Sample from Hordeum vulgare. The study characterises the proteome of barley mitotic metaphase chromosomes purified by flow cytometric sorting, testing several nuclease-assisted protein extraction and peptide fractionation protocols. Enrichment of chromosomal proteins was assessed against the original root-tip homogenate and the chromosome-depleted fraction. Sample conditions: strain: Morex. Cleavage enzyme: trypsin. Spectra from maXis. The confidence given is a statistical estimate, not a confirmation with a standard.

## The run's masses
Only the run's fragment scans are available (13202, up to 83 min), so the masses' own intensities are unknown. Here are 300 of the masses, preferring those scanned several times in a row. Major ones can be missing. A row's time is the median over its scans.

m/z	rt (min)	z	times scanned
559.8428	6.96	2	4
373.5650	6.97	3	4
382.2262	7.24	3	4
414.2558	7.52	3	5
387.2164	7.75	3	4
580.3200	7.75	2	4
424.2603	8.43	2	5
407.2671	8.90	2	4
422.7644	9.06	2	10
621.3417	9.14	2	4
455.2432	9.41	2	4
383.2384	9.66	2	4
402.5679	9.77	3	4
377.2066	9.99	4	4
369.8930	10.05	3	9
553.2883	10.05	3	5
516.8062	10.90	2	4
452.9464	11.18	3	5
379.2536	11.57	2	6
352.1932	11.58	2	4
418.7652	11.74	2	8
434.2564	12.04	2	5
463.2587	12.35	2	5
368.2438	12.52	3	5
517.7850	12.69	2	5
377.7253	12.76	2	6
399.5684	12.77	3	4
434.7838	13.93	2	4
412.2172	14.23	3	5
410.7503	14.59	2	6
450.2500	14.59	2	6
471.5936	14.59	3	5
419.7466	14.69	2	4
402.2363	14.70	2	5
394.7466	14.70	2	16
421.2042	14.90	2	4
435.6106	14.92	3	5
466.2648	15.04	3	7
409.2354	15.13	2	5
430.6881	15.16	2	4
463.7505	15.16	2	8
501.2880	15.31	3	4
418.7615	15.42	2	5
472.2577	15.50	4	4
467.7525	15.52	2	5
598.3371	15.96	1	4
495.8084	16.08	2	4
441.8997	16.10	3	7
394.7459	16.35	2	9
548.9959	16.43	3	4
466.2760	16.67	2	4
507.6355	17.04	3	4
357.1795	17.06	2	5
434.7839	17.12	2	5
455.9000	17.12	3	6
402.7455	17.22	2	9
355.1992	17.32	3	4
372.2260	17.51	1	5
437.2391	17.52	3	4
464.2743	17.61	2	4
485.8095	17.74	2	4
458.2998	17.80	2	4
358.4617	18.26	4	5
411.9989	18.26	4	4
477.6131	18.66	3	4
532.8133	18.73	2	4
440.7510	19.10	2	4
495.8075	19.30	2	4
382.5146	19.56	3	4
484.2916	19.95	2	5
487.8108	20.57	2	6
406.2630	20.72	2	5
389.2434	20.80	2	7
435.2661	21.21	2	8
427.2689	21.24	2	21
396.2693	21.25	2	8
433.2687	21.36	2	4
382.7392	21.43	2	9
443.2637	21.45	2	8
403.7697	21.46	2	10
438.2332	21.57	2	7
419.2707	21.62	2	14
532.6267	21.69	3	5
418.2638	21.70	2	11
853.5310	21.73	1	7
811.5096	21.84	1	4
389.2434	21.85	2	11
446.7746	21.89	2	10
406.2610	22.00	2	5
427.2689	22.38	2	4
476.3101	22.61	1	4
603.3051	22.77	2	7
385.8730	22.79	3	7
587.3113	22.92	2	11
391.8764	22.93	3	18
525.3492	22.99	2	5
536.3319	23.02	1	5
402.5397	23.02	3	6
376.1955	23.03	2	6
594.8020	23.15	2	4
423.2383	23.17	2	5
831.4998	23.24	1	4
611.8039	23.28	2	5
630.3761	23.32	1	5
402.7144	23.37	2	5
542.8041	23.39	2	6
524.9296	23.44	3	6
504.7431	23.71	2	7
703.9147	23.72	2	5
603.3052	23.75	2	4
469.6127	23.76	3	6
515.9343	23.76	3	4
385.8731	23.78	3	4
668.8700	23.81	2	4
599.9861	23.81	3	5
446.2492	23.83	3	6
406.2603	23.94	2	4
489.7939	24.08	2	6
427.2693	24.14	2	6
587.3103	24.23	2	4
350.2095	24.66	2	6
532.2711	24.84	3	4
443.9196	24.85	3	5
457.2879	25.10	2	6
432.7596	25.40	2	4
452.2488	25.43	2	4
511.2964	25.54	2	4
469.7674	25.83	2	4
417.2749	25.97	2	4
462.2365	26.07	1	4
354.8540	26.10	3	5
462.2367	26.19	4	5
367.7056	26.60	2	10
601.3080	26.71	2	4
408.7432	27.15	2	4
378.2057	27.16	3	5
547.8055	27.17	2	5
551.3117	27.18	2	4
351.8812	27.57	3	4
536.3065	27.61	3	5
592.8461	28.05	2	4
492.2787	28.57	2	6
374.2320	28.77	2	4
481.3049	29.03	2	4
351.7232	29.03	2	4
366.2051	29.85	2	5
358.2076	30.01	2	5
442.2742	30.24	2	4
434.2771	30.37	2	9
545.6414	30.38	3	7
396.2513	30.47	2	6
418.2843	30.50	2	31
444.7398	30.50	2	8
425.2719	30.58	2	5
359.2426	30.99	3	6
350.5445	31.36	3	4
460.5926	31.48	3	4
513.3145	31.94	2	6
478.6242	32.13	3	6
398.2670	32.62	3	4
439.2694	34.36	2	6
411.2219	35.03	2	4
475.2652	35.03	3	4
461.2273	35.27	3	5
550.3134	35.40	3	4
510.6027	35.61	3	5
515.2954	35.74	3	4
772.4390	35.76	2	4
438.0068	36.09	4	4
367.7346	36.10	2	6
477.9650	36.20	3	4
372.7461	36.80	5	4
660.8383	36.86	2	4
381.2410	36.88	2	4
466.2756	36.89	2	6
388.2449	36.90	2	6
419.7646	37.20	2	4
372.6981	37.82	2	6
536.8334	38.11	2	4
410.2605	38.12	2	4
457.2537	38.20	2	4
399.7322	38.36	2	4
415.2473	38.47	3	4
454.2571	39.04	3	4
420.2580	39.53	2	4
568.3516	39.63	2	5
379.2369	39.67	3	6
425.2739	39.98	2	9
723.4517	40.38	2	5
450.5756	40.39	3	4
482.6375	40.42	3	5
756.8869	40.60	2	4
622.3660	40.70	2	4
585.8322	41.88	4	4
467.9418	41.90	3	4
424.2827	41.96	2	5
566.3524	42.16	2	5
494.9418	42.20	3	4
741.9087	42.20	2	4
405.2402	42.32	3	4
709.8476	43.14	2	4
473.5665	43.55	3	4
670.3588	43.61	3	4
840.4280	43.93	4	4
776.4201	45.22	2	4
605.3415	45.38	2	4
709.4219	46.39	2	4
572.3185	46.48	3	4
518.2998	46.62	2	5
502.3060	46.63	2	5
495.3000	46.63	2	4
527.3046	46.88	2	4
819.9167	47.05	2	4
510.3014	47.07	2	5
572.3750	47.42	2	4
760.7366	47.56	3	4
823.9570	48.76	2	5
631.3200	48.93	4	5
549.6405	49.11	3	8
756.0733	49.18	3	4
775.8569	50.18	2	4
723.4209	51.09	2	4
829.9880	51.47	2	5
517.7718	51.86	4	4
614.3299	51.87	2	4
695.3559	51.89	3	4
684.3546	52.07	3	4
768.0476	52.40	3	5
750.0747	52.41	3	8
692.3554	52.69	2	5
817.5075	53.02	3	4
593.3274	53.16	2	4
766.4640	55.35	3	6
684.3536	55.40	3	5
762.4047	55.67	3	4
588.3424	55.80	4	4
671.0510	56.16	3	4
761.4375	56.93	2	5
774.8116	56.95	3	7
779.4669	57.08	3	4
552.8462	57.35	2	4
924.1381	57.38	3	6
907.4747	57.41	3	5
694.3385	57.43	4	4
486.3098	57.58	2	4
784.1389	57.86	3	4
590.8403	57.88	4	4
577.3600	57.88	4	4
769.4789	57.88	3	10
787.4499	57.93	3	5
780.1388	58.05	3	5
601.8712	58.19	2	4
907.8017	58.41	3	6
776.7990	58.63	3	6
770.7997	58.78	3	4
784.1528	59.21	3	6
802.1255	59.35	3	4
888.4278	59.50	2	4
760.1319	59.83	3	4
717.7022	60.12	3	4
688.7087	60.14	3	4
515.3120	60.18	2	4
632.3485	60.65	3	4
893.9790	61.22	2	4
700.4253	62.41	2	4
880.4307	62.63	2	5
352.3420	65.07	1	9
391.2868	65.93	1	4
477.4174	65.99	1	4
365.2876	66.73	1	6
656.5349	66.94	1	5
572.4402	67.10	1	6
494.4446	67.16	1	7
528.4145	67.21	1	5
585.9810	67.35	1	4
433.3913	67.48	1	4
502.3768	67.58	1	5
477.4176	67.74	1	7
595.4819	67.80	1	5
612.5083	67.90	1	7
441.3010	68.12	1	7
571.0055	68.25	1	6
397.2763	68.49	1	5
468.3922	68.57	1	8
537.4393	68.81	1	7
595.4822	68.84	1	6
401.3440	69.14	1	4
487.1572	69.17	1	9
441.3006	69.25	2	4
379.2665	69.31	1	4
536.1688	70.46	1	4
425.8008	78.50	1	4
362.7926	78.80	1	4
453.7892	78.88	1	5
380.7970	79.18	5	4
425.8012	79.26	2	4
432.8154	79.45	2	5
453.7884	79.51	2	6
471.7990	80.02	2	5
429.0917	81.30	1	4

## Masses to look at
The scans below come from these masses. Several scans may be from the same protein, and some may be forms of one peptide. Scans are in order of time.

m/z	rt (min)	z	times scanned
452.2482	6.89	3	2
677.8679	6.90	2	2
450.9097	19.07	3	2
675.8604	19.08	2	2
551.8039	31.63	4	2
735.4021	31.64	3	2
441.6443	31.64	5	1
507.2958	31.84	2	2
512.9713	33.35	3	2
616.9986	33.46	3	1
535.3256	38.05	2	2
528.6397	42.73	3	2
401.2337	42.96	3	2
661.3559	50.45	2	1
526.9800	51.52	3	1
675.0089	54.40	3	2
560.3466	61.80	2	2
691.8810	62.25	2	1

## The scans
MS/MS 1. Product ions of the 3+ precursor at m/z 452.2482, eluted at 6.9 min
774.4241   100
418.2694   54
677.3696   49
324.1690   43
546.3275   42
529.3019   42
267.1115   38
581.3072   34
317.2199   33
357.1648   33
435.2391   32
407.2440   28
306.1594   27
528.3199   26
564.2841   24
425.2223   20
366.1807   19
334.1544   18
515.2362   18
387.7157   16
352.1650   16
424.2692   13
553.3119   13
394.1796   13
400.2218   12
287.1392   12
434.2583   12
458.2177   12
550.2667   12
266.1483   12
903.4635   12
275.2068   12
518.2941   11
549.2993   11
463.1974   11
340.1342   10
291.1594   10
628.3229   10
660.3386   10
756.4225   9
Top candidate: KSVHEPMQTGLK
Certainty: 0.99
Peak labels: [(267.11, "internal HE"), (287.14, "internal QTG"), (291.16, "b5^2"), (306.16, "internal SVH-H2O"), (317.22, "y3"), (324.17, "internal SVH"), (366.18, "internal VHE"), (387.72, "y7^2"), (400.22, "internal QTGL"), (418.27, "y4"), (434.26, "b4-H2O"), (435.24, "b4-NH3"), (528.32, "y5-H2O"), (529.30, "y5-NH3"), (546.33, "y5"), (553.31, "a5"), (564.28, "b5-NH3"), (581.31, "b5"), (677.37, "y6"), (774.42, "y7"), (903.46, "y8")]

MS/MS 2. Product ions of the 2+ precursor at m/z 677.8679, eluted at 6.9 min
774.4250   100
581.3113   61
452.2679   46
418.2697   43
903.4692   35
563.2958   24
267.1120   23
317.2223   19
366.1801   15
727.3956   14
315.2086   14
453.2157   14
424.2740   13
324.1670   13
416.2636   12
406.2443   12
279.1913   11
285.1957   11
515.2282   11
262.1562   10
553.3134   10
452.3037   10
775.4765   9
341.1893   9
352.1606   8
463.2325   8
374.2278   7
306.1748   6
Same neutral mass as scan 1, at another charge and at about the same time. The peaks in common include that scan's b5, y3, y4, y7 and y8.
Top candidate: KSVHEPMQTGLK
Certainty: 0.90
Peak labels: [(267.11, "internal HE"), (315.21, "b3"), (317.22, "y3"), (366.18, "internal VHE"), (418.27, "y4"), (424.27, "a4"), (452.27, "b4"), (453.22, "internal SVHE"), (463.23, "internal VHEP"), (553.31, "a5"), (563.30, "b5-H2O"), (581.31, "b5"), (774.43, "y7"), (903.47, "y8")]

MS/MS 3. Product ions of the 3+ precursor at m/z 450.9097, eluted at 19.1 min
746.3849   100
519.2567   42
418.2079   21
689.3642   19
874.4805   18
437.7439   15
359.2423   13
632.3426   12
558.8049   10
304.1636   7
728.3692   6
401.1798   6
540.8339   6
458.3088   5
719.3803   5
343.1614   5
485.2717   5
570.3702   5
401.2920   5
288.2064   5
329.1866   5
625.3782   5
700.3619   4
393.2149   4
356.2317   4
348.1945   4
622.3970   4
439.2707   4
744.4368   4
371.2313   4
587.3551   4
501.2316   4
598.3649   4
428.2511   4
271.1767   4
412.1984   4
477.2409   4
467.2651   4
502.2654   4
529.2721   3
Top candidate: SFLEKGGLTNER
Certainty: 0.99
Peak labels: [(304.16, "y2"), (329.19, "internal LTN"), (348.19, "b3"), (356.23, "internal KGGL"), (371.23, "internal LEK"), (401.18, "y3-NH3"), (418.21, "y3"), (428.25, "internal LEKG"), (437.74, "y8^2"), (477.24, "b4"), (502.27, "y9^2"), (519.26, "y4"), (558.80, "y10^2"), (632.34, "y5"), (689.36, "y6"), (719.38, "b7"), (728.37, "y7-H2O"), (746.38, "y7"), (874.48, "y8")]

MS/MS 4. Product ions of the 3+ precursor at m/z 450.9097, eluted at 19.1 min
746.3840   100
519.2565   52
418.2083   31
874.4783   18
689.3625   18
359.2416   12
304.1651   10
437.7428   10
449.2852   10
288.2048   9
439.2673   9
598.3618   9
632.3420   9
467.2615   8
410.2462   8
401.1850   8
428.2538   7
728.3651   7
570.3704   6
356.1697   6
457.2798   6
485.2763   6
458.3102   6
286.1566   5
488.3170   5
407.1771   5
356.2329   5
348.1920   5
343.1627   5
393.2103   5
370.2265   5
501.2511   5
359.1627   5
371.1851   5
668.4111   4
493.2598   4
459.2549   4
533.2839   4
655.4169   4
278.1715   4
The same precursor as scan 3 and at about the same time. Recurring here: scan 3's y2, y3, y4, y5, y6, y7, y8 and y8^2.
Top candidate: SFLEKGGLTNER
Certainty: 0.99
Peak labels: [(286.16, "y2-H2O"), (304.17, "y2"), (348.19, "b3"), (356.23, "internal KGGL"), (401.19, "y3-NH3"), (418.21, "y3"), (428.25, "internal LEKG"), (437.74, "y8^2"), (467.26, "b9^2"), (493.26, "y9-H2O^2"), (501.25, "y4-H2O"), (519.26, "y4"), (632.34, "y5"), (689.36, "y6"), (728.37, "y7-H2O"), (746.38, "y7"), (874.48, "y8")]

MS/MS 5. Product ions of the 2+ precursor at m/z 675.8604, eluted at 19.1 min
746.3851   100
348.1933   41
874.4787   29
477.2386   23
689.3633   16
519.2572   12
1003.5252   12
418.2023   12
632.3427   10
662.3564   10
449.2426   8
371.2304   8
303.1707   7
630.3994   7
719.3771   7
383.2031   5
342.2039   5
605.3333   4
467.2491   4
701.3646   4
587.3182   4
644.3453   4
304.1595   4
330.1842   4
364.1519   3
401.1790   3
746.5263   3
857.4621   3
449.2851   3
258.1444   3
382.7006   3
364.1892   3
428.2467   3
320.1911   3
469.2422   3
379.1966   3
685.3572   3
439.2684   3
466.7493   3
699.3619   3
Same neutral mass as scan 3, at another charge and at about the same time. The peaks in common include scan 3's b7, y2, y3, y4, y5, y6, y7 and y8.
Top candidate: SFLEKGGLTNER
Certainty: 0.99
Peak labels: [(258.14, "internal EK"), (304.16, "y2"), (330.18, "b3-H2O"), (348.19, "b3"), (371.23, "internal LEK"), (401.18, "y3-NH3"), (418.20, "y3"), (449.24, "a4"), (477.24, "b4"), (519.26, "y4"), (587.32, "b5-H2O"), (605.33, "b5"), (632.34, "y5"), (644.35, "b6-H2O"), (662.36, "b6"), (689.36, "y6"), (701.36, "b7-H2O"), (719.38, "b7"), (746.39, "y7"), (857.46, "y8-NH3"), (874.48, "y8"), (1003.53, "y9")]

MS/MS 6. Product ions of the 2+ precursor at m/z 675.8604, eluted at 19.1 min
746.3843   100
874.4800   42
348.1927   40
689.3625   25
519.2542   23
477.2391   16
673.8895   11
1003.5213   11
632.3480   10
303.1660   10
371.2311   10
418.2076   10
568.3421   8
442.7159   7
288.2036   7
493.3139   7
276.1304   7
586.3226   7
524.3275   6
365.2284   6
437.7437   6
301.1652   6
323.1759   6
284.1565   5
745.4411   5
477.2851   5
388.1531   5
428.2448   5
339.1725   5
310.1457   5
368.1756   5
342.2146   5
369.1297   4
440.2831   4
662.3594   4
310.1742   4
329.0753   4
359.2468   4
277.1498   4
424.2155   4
The same precursor as scan 5 and at about the same time. The peaks in common include that scan's b6, y3, y4, y5, y6, y7, y8 and y9.
Top candidate: SFLEKGGLTNER
Certainty: 0.99
Peak labels: [(348.19, "b3"), (371.23, "internal LEK"), (418.21, "y3"), (437.74, "y8^2"), (477.24, "b4"), (519.25, "y4"), (632.35, "y5"), (662.36, "b6"), (689.36, "y6"), (746.38, "y7"), (874.48, "y8"), (1003.52, "y9")]

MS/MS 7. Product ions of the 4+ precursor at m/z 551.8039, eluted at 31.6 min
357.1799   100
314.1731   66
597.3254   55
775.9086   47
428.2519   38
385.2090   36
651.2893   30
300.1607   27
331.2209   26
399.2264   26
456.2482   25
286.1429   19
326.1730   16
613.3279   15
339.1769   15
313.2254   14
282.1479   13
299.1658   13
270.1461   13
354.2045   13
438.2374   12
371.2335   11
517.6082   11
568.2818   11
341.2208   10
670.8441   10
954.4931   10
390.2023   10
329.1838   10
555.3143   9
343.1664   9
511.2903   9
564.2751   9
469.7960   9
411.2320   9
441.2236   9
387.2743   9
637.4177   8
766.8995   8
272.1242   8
Top candidate: VVDALGVPIDGKGALSDHERR
Certainty: 0.90
Peak labels: [(286.14, "internal VDA"), (299.17, "y4^2"), (314.17, "b3"), (326.17, "internal PID"), (329.18, "internal GALS"), (331.22, "y2"), (341.22, "internal ALGV"), (357.18, "internal DALG"), (385.21, "b4"), (399.23, "internal VDAL"), (511.29, "internal PIDGK"), (517.61, "y14^3"), (555.31, "b6"), (597.33, "y4"), (613.33, "y11^2"), (670.84, "y12^2"), (766.90, "y14-H2O^2"), (775.91, "y14^2")]

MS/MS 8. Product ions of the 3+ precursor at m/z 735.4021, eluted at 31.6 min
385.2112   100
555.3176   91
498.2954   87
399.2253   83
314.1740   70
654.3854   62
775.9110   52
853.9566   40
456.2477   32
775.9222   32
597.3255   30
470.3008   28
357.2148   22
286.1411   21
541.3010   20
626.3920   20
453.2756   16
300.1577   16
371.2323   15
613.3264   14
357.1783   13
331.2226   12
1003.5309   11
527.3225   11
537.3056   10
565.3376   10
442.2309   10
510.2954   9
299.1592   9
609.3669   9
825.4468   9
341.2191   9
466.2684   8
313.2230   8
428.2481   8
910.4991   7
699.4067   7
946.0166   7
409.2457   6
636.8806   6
The same neutral mass as scan 7, at another charge and at about the same time. Recurring here: scan 7's b3, b4, b6, y2, y4, y11^2 and y14^2.
Top candidate: VVDALGVPIDGKGALSDHERR
Certainty: 0.90
Peak labels: [(286.14, "internal VDA"), (300.16, "internal DAL"), (314.17, "b3"), (331.22, "y2"), (341.22, "internal ALGV"), (357.18, "internal DALG"), (357.21, "a4"), (385.21, "b4"), (399.23, "internal VDAL"), (470.30, "a5"), (498.30, "b5"), (527.32, "a6"), (537.31, "b6-H2O"), (555.32, "b6"), (597.33, "y4"), (613.33, "y11^2"), (626.39, "a7"), (654.39, "b7"), (775.91, "y14^2"), (825.45, "y15^2"), (853.96, "y16^2"), (910.50, "y17^2"), (946.02, "y18^2"), (1003.53, "y19^2")]

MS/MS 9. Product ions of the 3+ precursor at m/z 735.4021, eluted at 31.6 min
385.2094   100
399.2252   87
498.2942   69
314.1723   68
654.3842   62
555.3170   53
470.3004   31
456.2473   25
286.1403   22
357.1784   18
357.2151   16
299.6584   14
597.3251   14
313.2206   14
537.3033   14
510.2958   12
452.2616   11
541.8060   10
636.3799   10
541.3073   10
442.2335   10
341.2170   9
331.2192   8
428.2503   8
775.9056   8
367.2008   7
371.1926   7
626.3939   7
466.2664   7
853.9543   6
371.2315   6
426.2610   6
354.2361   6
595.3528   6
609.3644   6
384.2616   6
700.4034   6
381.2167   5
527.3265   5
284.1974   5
Same precursor as scan 8 and at about the same time. Recurring here: that scan's b4, b5, b6, b7, y2, y4, y14^2 and y16^2.
Top candidate: VVDALGVPIDGKGALSDHERR
Certainty: 0.90
Peak labels: [(286.14, "internal VDA"), (314.17, "b3"), (331.22, "y2"), (341.22, "internal ALGV"), (357.18, "internal DALG"), (357.22, "a4"), (367.20, "b4-H2O"), (385.21, "b4"), (399.23, "internal VDAL"), (470.30, "a5"), (498.29, "b5"), (537.30, "b6-H2O"), (555.32, "b6"), (597.33, "y4"), (626.39, "a7"), (636.38, "b7-H2O"), (654.38, "b7"), (775.91, "y14^2"), (853.95, "y16^2")]

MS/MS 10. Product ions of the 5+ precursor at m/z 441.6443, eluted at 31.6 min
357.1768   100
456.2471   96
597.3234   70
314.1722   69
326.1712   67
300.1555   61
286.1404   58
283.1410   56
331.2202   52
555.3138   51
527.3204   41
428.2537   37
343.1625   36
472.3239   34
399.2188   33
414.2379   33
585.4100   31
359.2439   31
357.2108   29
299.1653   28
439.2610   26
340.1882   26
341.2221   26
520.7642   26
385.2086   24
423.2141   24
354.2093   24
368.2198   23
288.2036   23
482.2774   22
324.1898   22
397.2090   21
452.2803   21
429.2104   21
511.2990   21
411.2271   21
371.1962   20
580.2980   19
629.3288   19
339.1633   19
Same neutral mass as scan 8, in a different charge state and at about the same time. Recurring here: that scan's b3, b4, b6, y2 and y4.
Top candidate: VVDALGVPIDGKGALSDHERR
Certainty: 0.90
Peak labels: [(286.14, "internal VDA"), (299.17, "y4^2"), (300.16, "internal DAL"), (314.17, "b3"), (326.17, "internal PID"), (331.22, "y2"), (357.18, "internal DALG"), (357.21, "a4"), (385.21, "b4"), (414.24, "internal IDGK"), (520.76, "y9^2"), (527.32, "a6"), (555.31, "b6"), (580.30, "y4-NH3"), (597.32, "y4")]

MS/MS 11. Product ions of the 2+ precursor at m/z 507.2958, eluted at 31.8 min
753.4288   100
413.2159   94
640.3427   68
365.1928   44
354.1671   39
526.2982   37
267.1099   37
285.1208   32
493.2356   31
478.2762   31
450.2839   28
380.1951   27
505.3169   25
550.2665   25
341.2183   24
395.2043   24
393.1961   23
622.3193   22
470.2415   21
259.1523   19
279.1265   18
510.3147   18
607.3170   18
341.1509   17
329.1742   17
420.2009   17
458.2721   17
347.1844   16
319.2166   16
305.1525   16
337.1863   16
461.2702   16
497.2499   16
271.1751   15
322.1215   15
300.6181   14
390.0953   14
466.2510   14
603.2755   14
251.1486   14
Top candidate: FLLNIHEK
Certainty: 0.98
Peak labels: [(341.22, "internal LLN"), (365.19, "internal NIH"), (380.20, "internal IHE"), (395.20, "y3-H2O"), (413.22, "y3"), (478.28, "internal LNIH"), (526.30, "y4"), (622.32, "y5-H2O"), (640.34, "y5"), (753.43, "y6")]

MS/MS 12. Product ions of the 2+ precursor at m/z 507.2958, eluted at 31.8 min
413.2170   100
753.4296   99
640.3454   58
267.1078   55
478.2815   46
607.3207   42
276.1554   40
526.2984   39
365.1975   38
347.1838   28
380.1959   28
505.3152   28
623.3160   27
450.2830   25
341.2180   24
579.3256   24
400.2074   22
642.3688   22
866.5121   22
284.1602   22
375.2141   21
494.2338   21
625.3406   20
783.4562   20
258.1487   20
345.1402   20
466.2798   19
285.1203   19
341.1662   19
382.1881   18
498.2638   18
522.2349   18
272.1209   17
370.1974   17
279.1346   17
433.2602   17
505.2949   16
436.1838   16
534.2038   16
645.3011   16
The same precursor as scan 11 and at about the same time. Shared peaks include scan 11's y3, y4, y5 and y6.
Top candidate: FLLNIHEK
Certainty: 0.99
Peak labels: [(258.15, "y2-H2O"), (276.16, "y2"), (341.22, "internal LLN"), (365.20, "internal NIH"), (380.20, "internal IHE"), (413.22, "y3"), (478.28, "internal LNIH"), (526.30, "y4"), (623.32, "y5-NH3"), (640.35, "y5"), (753.43, "y6"), (866.51, "y7")]

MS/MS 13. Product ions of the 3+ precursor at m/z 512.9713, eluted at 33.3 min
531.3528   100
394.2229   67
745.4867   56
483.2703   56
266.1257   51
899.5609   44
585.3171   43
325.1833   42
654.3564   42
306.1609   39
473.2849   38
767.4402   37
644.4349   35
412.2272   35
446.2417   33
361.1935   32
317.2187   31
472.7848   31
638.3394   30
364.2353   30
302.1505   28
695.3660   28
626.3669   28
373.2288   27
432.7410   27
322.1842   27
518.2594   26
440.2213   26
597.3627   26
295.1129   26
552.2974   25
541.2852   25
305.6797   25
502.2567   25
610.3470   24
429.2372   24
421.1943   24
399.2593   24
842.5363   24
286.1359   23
Top candidate: HQKPFGPTITIAVK
Certainty: 0.99
Peak labels: [(266.13, "b2"), (302.15, "internal PFG"), (317.22, "y3"), (364.24, "y7-H2O^2"), (394.22, "b3"), (399.26, "internal ITIA"), (531.35, "y5"), (597.36, "internal PTITIA"), (610.35, "a5"), (638.34, "b5"), (644.43, "y6"), (695.37, "b6"), (745.49, "y7"), (842.54, "y8"), (899.56, "y9")]

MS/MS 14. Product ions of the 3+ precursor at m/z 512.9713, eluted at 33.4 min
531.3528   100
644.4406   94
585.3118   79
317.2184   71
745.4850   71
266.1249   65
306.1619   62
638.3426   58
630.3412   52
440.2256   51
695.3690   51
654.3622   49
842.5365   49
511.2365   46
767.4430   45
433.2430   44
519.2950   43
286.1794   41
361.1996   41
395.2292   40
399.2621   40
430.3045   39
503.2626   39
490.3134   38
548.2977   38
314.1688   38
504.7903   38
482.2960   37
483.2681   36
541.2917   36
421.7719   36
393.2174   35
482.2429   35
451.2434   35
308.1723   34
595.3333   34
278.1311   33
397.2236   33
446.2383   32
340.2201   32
Same precursor as scan 13 and at about the same time. The peaks in common include scan 13's b2, b5, b6, y3, y5, y6, y7 and y8.
Top candidate: HQKPFGPTITIAVK
Certainty: 0.99
Peak labels: [(266.12, "b2"), (286.18, "internal TIA"), (317.22, "y3"), (399.26, "internal ITIA"), (421.77, "y8^2"), (430.30, "y4"), (531.35, "y5"), (638.34, "b5"), (644.44, "y6"), (695.37, "b6"), (745.49, "y7"), (842.54, "y8")]

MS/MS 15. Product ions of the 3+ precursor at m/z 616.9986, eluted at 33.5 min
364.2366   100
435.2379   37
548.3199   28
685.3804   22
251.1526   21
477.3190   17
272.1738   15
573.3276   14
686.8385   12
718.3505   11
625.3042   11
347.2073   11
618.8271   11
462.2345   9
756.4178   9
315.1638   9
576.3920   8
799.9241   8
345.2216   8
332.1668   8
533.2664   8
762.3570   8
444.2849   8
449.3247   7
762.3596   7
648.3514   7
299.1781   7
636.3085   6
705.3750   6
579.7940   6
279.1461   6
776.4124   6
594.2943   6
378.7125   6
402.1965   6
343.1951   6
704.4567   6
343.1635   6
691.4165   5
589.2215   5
Top candidate: LHLIVDSNSNAHLYPR
Certainty: 0.99
Peak labels: [(251.15, "b2"), (272.17, "y2"), (343.20, "y5^2"), (364.24, "b3"), (378.71, "y6^2"), (435.24, "y3"), (449.32, "a4"), (477.32, "b4"), (548.32, "y4"), (576.39, "b5"), (579.79, "y10^2"), (685.38, "y5"), (686.84, "y12^2"), (691.42, "b6"), (756.42, "y6"), (799.92, "y14^2")]

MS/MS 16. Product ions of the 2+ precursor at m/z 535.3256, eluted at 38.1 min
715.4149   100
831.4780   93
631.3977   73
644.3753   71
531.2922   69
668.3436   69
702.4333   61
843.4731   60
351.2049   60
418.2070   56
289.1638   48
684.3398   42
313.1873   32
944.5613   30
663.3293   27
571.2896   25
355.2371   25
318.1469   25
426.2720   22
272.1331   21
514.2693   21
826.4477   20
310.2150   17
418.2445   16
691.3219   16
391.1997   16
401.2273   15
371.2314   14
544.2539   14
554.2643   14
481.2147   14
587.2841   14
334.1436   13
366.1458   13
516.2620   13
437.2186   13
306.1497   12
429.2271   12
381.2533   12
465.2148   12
Top candidate: LLQALIENR
Certainty: 0.99
Peak labels: [(289.16, "y2"), (313.19, "internal LQA"), (355.24, "b3"), (418.21, "y3"), (426.27, "b4"), (514.27, "y4-NH3"), (531.29, "y4"), (644.38, "y5"), (715.41, "y6"), (826.45, "y7-NH3"), (843.47, "y7")]

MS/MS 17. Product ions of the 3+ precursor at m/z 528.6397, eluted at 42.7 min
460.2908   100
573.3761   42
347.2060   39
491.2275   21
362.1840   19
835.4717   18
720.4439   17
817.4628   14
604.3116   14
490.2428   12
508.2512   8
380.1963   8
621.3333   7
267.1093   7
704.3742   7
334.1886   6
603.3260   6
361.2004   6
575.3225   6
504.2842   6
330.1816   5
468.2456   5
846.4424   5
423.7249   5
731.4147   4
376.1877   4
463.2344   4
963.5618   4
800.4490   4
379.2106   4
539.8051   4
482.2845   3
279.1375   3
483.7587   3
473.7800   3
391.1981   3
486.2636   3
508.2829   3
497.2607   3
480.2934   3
Top candidate: none found

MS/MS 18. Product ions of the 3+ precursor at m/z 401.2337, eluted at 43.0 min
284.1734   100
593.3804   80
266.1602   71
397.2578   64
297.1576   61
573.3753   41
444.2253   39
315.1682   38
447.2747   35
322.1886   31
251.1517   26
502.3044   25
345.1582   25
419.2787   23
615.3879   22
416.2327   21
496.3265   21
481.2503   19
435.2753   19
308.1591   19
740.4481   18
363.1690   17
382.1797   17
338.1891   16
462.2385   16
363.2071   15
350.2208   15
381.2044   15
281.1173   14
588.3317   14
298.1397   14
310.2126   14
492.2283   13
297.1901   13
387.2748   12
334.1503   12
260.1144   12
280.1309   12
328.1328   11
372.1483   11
Top candidate: VQSFFPVLHK
Certainty: 0.98
Peak labels: [(251.15, "internal LH"), (266.16, "y2-H2O"), (284.17, "y2"), (297.16, "b3-H2O"), (297.19, "y5^2"), (298.14, "b3-NH3"), (310.21, "internal PVL"), (315.17, "b3"), (345.16, "internal QSF-H2O"), (350.22, "internal VLH"), (363.17, "internal QSF"), (382.18, "internal SFF"), (397.26, "y3"), (444.23, "b4-H2O"), (447.27, "internal PVLH"), (462.24, "b4"), (496.33, "y4"), (593.38, "y5"), (740.45, "y6")]

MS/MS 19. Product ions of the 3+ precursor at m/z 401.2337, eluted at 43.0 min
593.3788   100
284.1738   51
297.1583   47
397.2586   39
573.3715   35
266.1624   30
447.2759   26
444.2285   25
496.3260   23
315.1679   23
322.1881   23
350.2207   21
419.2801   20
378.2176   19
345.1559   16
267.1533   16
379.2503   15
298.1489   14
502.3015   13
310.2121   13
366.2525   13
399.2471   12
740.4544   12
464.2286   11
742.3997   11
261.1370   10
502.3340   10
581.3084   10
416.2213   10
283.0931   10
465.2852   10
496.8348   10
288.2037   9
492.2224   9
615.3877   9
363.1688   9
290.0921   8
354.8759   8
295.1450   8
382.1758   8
The same precursor as scan 18 and at about the same time. Recurring here: scan 18's b3, y2, y3, y4, y5 and y6.
Top candidate: VQSFFPVLHK
Certainty: 0.99
Peak labels: [(266.16, "y2-H2O"), (267.15, "internal FF-CO"), (284.17, "y2"), (295.15, "internal FF"), (297.16, "b3-H2O"), (310.21, "internal PVL"), (315.17, "b3"), (345.16, "internal QSF-H2O"), (350.22, "internal VLH"), (363.17, "internal QSF"), (379.25, "y3-H2O"), (382.18, "internal SFF"), (397.26, "y3"), (444.23, "b4-H2O"), (447.28, "internal PVLH"), (496.33, "y4"), (593.38, "y5"), (740.45, "y6")]

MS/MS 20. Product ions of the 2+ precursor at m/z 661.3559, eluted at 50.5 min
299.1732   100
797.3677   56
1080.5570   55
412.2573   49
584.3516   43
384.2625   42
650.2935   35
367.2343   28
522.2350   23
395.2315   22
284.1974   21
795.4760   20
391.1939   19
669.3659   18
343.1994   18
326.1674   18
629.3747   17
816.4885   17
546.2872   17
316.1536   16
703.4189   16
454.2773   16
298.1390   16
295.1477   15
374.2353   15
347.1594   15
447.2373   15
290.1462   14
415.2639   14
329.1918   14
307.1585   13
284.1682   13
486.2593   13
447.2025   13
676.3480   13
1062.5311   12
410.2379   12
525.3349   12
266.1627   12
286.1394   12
Top candidate: LQGLIFQMTDR
Certainty: 0.99
Peak labels: [(284.20, "internal GLI"), (290.15, "y2"), (299.17, "b3"), (384.26, "a4"), (391.19, "y3"), (395.23, "b4-NH3"), (412.26, "b4"), (522.24, "y4"), (525.33, "b5"), (650.29, "y5"), (797.37, "y6"), (1062.53, "y9-H2O"), (1080.56, "y9")]

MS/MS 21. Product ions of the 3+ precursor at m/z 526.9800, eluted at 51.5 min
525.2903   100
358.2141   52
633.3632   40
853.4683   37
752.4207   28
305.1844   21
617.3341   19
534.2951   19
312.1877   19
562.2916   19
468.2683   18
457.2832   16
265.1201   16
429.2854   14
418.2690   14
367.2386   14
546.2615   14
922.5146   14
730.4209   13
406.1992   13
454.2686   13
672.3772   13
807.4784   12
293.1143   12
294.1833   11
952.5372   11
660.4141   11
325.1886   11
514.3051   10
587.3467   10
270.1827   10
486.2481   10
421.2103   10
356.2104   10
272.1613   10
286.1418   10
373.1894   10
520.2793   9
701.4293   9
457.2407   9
Top candidate: VGIPIFVTGGIGGVHR
Certainty: 0.90
Peak labels: [(270.18, "b3"), (358.21, "internal PIF"), (367.24, "b4"), (457.28, "internal PIFV"), (468.27, "y4"), (525.29, "y5"), (752.42, "y8"), (853.47, "y9"), (952.54, "y10")]

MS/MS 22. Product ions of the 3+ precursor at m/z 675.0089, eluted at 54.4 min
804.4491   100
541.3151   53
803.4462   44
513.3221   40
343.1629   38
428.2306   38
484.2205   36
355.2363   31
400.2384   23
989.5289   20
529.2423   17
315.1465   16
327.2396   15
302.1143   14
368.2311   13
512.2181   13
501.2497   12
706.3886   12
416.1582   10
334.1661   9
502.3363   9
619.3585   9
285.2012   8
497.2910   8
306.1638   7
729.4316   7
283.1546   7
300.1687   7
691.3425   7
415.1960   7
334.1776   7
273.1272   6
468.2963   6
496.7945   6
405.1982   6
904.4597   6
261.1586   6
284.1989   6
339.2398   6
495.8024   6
Top candidate: INDWISLQEC[Carbamidomethyl]FDKLNK
Certainty: 0.90
Peak labels: [(261.16, "y2"), (343.16, "b3"), (501.25, "a4"), (502.34, "y4"), (512.22, "b4-NH3"), (529.24, "b4"), (691.34, "y11^2")]

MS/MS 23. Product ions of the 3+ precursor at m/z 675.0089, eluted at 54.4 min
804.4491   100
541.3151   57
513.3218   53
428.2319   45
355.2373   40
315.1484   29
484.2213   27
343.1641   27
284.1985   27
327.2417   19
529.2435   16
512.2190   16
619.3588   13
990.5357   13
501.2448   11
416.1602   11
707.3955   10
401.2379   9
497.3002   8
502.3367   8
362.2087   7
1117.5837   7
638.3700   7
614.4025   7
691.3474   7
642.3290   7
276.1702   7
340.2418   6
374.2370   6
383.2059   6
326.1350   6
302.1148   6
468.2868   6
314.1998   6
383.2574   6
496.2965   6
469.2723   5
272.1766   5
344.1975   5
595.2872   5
Same precursor as scan 22 and at about the same time. The peaks in common include scan 22's b3, b4, y4 and y11^2.
Top candidate: INDWISLQEC[Carbamidomethyl]FDKLNK
Certainty: 0.90
Peak labels: [(326.14, "b3-NH3"), (343.16, "b3"), (501.24, "a4"), (502.34, "y4"), (512.22, "b4-NH3"), (529.24, "b4"), (642.33, "b5"), (691.35, "y11^2")]

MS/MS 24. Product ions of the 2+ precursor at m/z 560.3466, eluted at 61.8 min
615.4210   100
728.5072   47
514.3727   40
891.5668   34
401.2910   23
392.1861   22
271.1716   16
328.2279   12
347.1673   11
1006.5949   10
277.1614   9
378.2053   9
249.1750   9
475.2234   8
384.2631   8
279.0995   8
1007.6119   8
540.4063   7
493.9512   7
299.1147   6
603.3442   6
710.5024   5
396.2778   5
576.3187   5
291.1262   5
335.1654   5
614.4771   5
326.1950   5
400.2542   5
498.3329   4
Top candidate: LDYLTLLLR
Certainty: 0.99
Peak labels: [(249.18, "y4-NH3^2"), (279.10, "internal DY"), (378.21, "internal YLT"), (384.26, "y3-NH3"), (392.19, "b3"), (401.29, "y3"), (514.37, "y4"), (615.42, "y5"), (710.50, "y6-H2O"), (728.51, "y6"), (891.57, "y7"), (1006.59, "y8")]

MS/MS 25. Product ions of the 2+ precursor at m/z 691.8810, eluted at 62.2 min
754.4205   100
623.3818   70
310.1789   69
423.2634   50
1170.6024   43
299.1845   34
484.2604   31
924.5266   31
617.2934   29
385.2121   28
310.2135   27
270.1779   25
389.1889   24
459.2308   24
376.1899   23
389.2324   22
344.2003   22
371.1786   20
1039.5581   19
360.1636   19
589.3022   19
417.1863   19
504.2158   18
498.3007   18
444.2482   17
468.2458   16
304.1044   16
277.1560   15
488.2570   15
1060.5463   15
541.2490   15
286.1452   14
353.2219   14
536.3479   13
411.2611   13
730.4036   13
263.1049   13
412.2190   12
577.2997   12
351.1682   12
Top candidate: VLMDGLMSLIYK
Certainty: 0.99
Peak labels: [(277.16, "internal IY"), (310.18, "y2"), (344.20, "b3"), (360.16, "internal LMD"), (389.19, "internal GLMS"), (417.19, "internal LMDG"), (423.26, "y3"), (459.23, "b4"), (536.35, "y4"), (623.38, "y5"), (754.42, "y6"), (924.53, "y8"), (1039.56, "y9"), (1170.60, "y10")]

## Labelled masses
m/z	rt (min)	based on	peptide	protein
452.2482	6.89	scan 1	KSVHEPMQTGLK	atp1
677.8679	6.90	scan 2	KSVHEPMQTGLK	atp1
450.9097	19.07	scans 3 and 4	SFLEKGGLTNER	atp1
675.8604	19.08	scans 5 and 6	SFLEKGGLTNER	atp1
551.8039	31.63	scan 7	VVDALGVPIDGKGALSDHERR	atp1
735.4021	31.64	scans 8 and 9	VVDALGVPIDGKGALSDHERR	atp1
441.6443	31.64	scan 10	VVDALGVPIDGKGALSDHERR	atp1
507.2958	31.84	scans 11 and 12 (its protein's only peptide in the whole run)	FLLNIHEK	Predicted protein (F2DM63) (rests on one peptide)
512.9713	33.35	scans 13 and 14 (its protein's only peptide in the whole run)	HQKPFGPTITIAVK	YTH domain-containing family protein (A0A8I7BFC0) (rests on one peptide)
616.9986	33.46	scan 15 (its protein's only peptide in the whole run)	LHLIVDSNSNAHLYPR	ER membrane protein complex subunit 1 (F2D6F2) (rests on one peptide)
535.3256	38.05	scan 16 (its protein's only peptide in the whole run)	LLQALIENR	Lon protease homolog, mitochondrial (A0A8I6XCF5) (rests on one peptide)
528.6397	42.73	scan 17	not assigned	-
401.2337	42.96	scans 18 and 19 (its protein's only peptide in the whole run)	VQSFFPVLHK	Predicted protein (F2DNP1) (rests on one peptide)
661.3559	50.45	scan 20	LQGLIFQMTDR	Eukaryotic translation initiation factor 3 subunit C (A0A8I7BEK7)
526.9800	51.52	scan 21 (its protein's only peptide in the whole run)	VGIPIFVTGGIGGVHR	Predicted protein (F2E0V0) (rests on one peptide)
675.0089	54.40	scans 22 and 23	INDWISLQEC[Carbamidomethyl]FDKLNK	Eukaryotic translation initiation factor 3 subunit C (A0A8I7BEK7)
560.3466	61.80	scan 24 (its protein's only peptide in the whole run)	LDYLTLLLR	Replication factor C subunit 1 (A0A8I6YY23) (rests on one peptide)
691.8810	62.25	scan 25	VLMDGLMSLIYK	Eukaryotic translation initiation factor 3 subunit C (A0A8I7BEK7)

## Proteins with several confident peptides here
- Scans 1, 2, 3, 4, 5, 6, 7, 8, 9 and 10: 3 peptides of ATP synthase subunit alpha (atp1, A0A191TDI3). These scans cover residues 109-129, 142-153 and 482-493 of its 509 residues.
- Scans 20, 22, 23 and 25: 3 peptides of Eukaryotic translation initiation factor 3 subunit C (LOC123397910, A0A8I7BEK7). These scans cover residues 88-103, 498-509 and 798-808 of its 927 residues.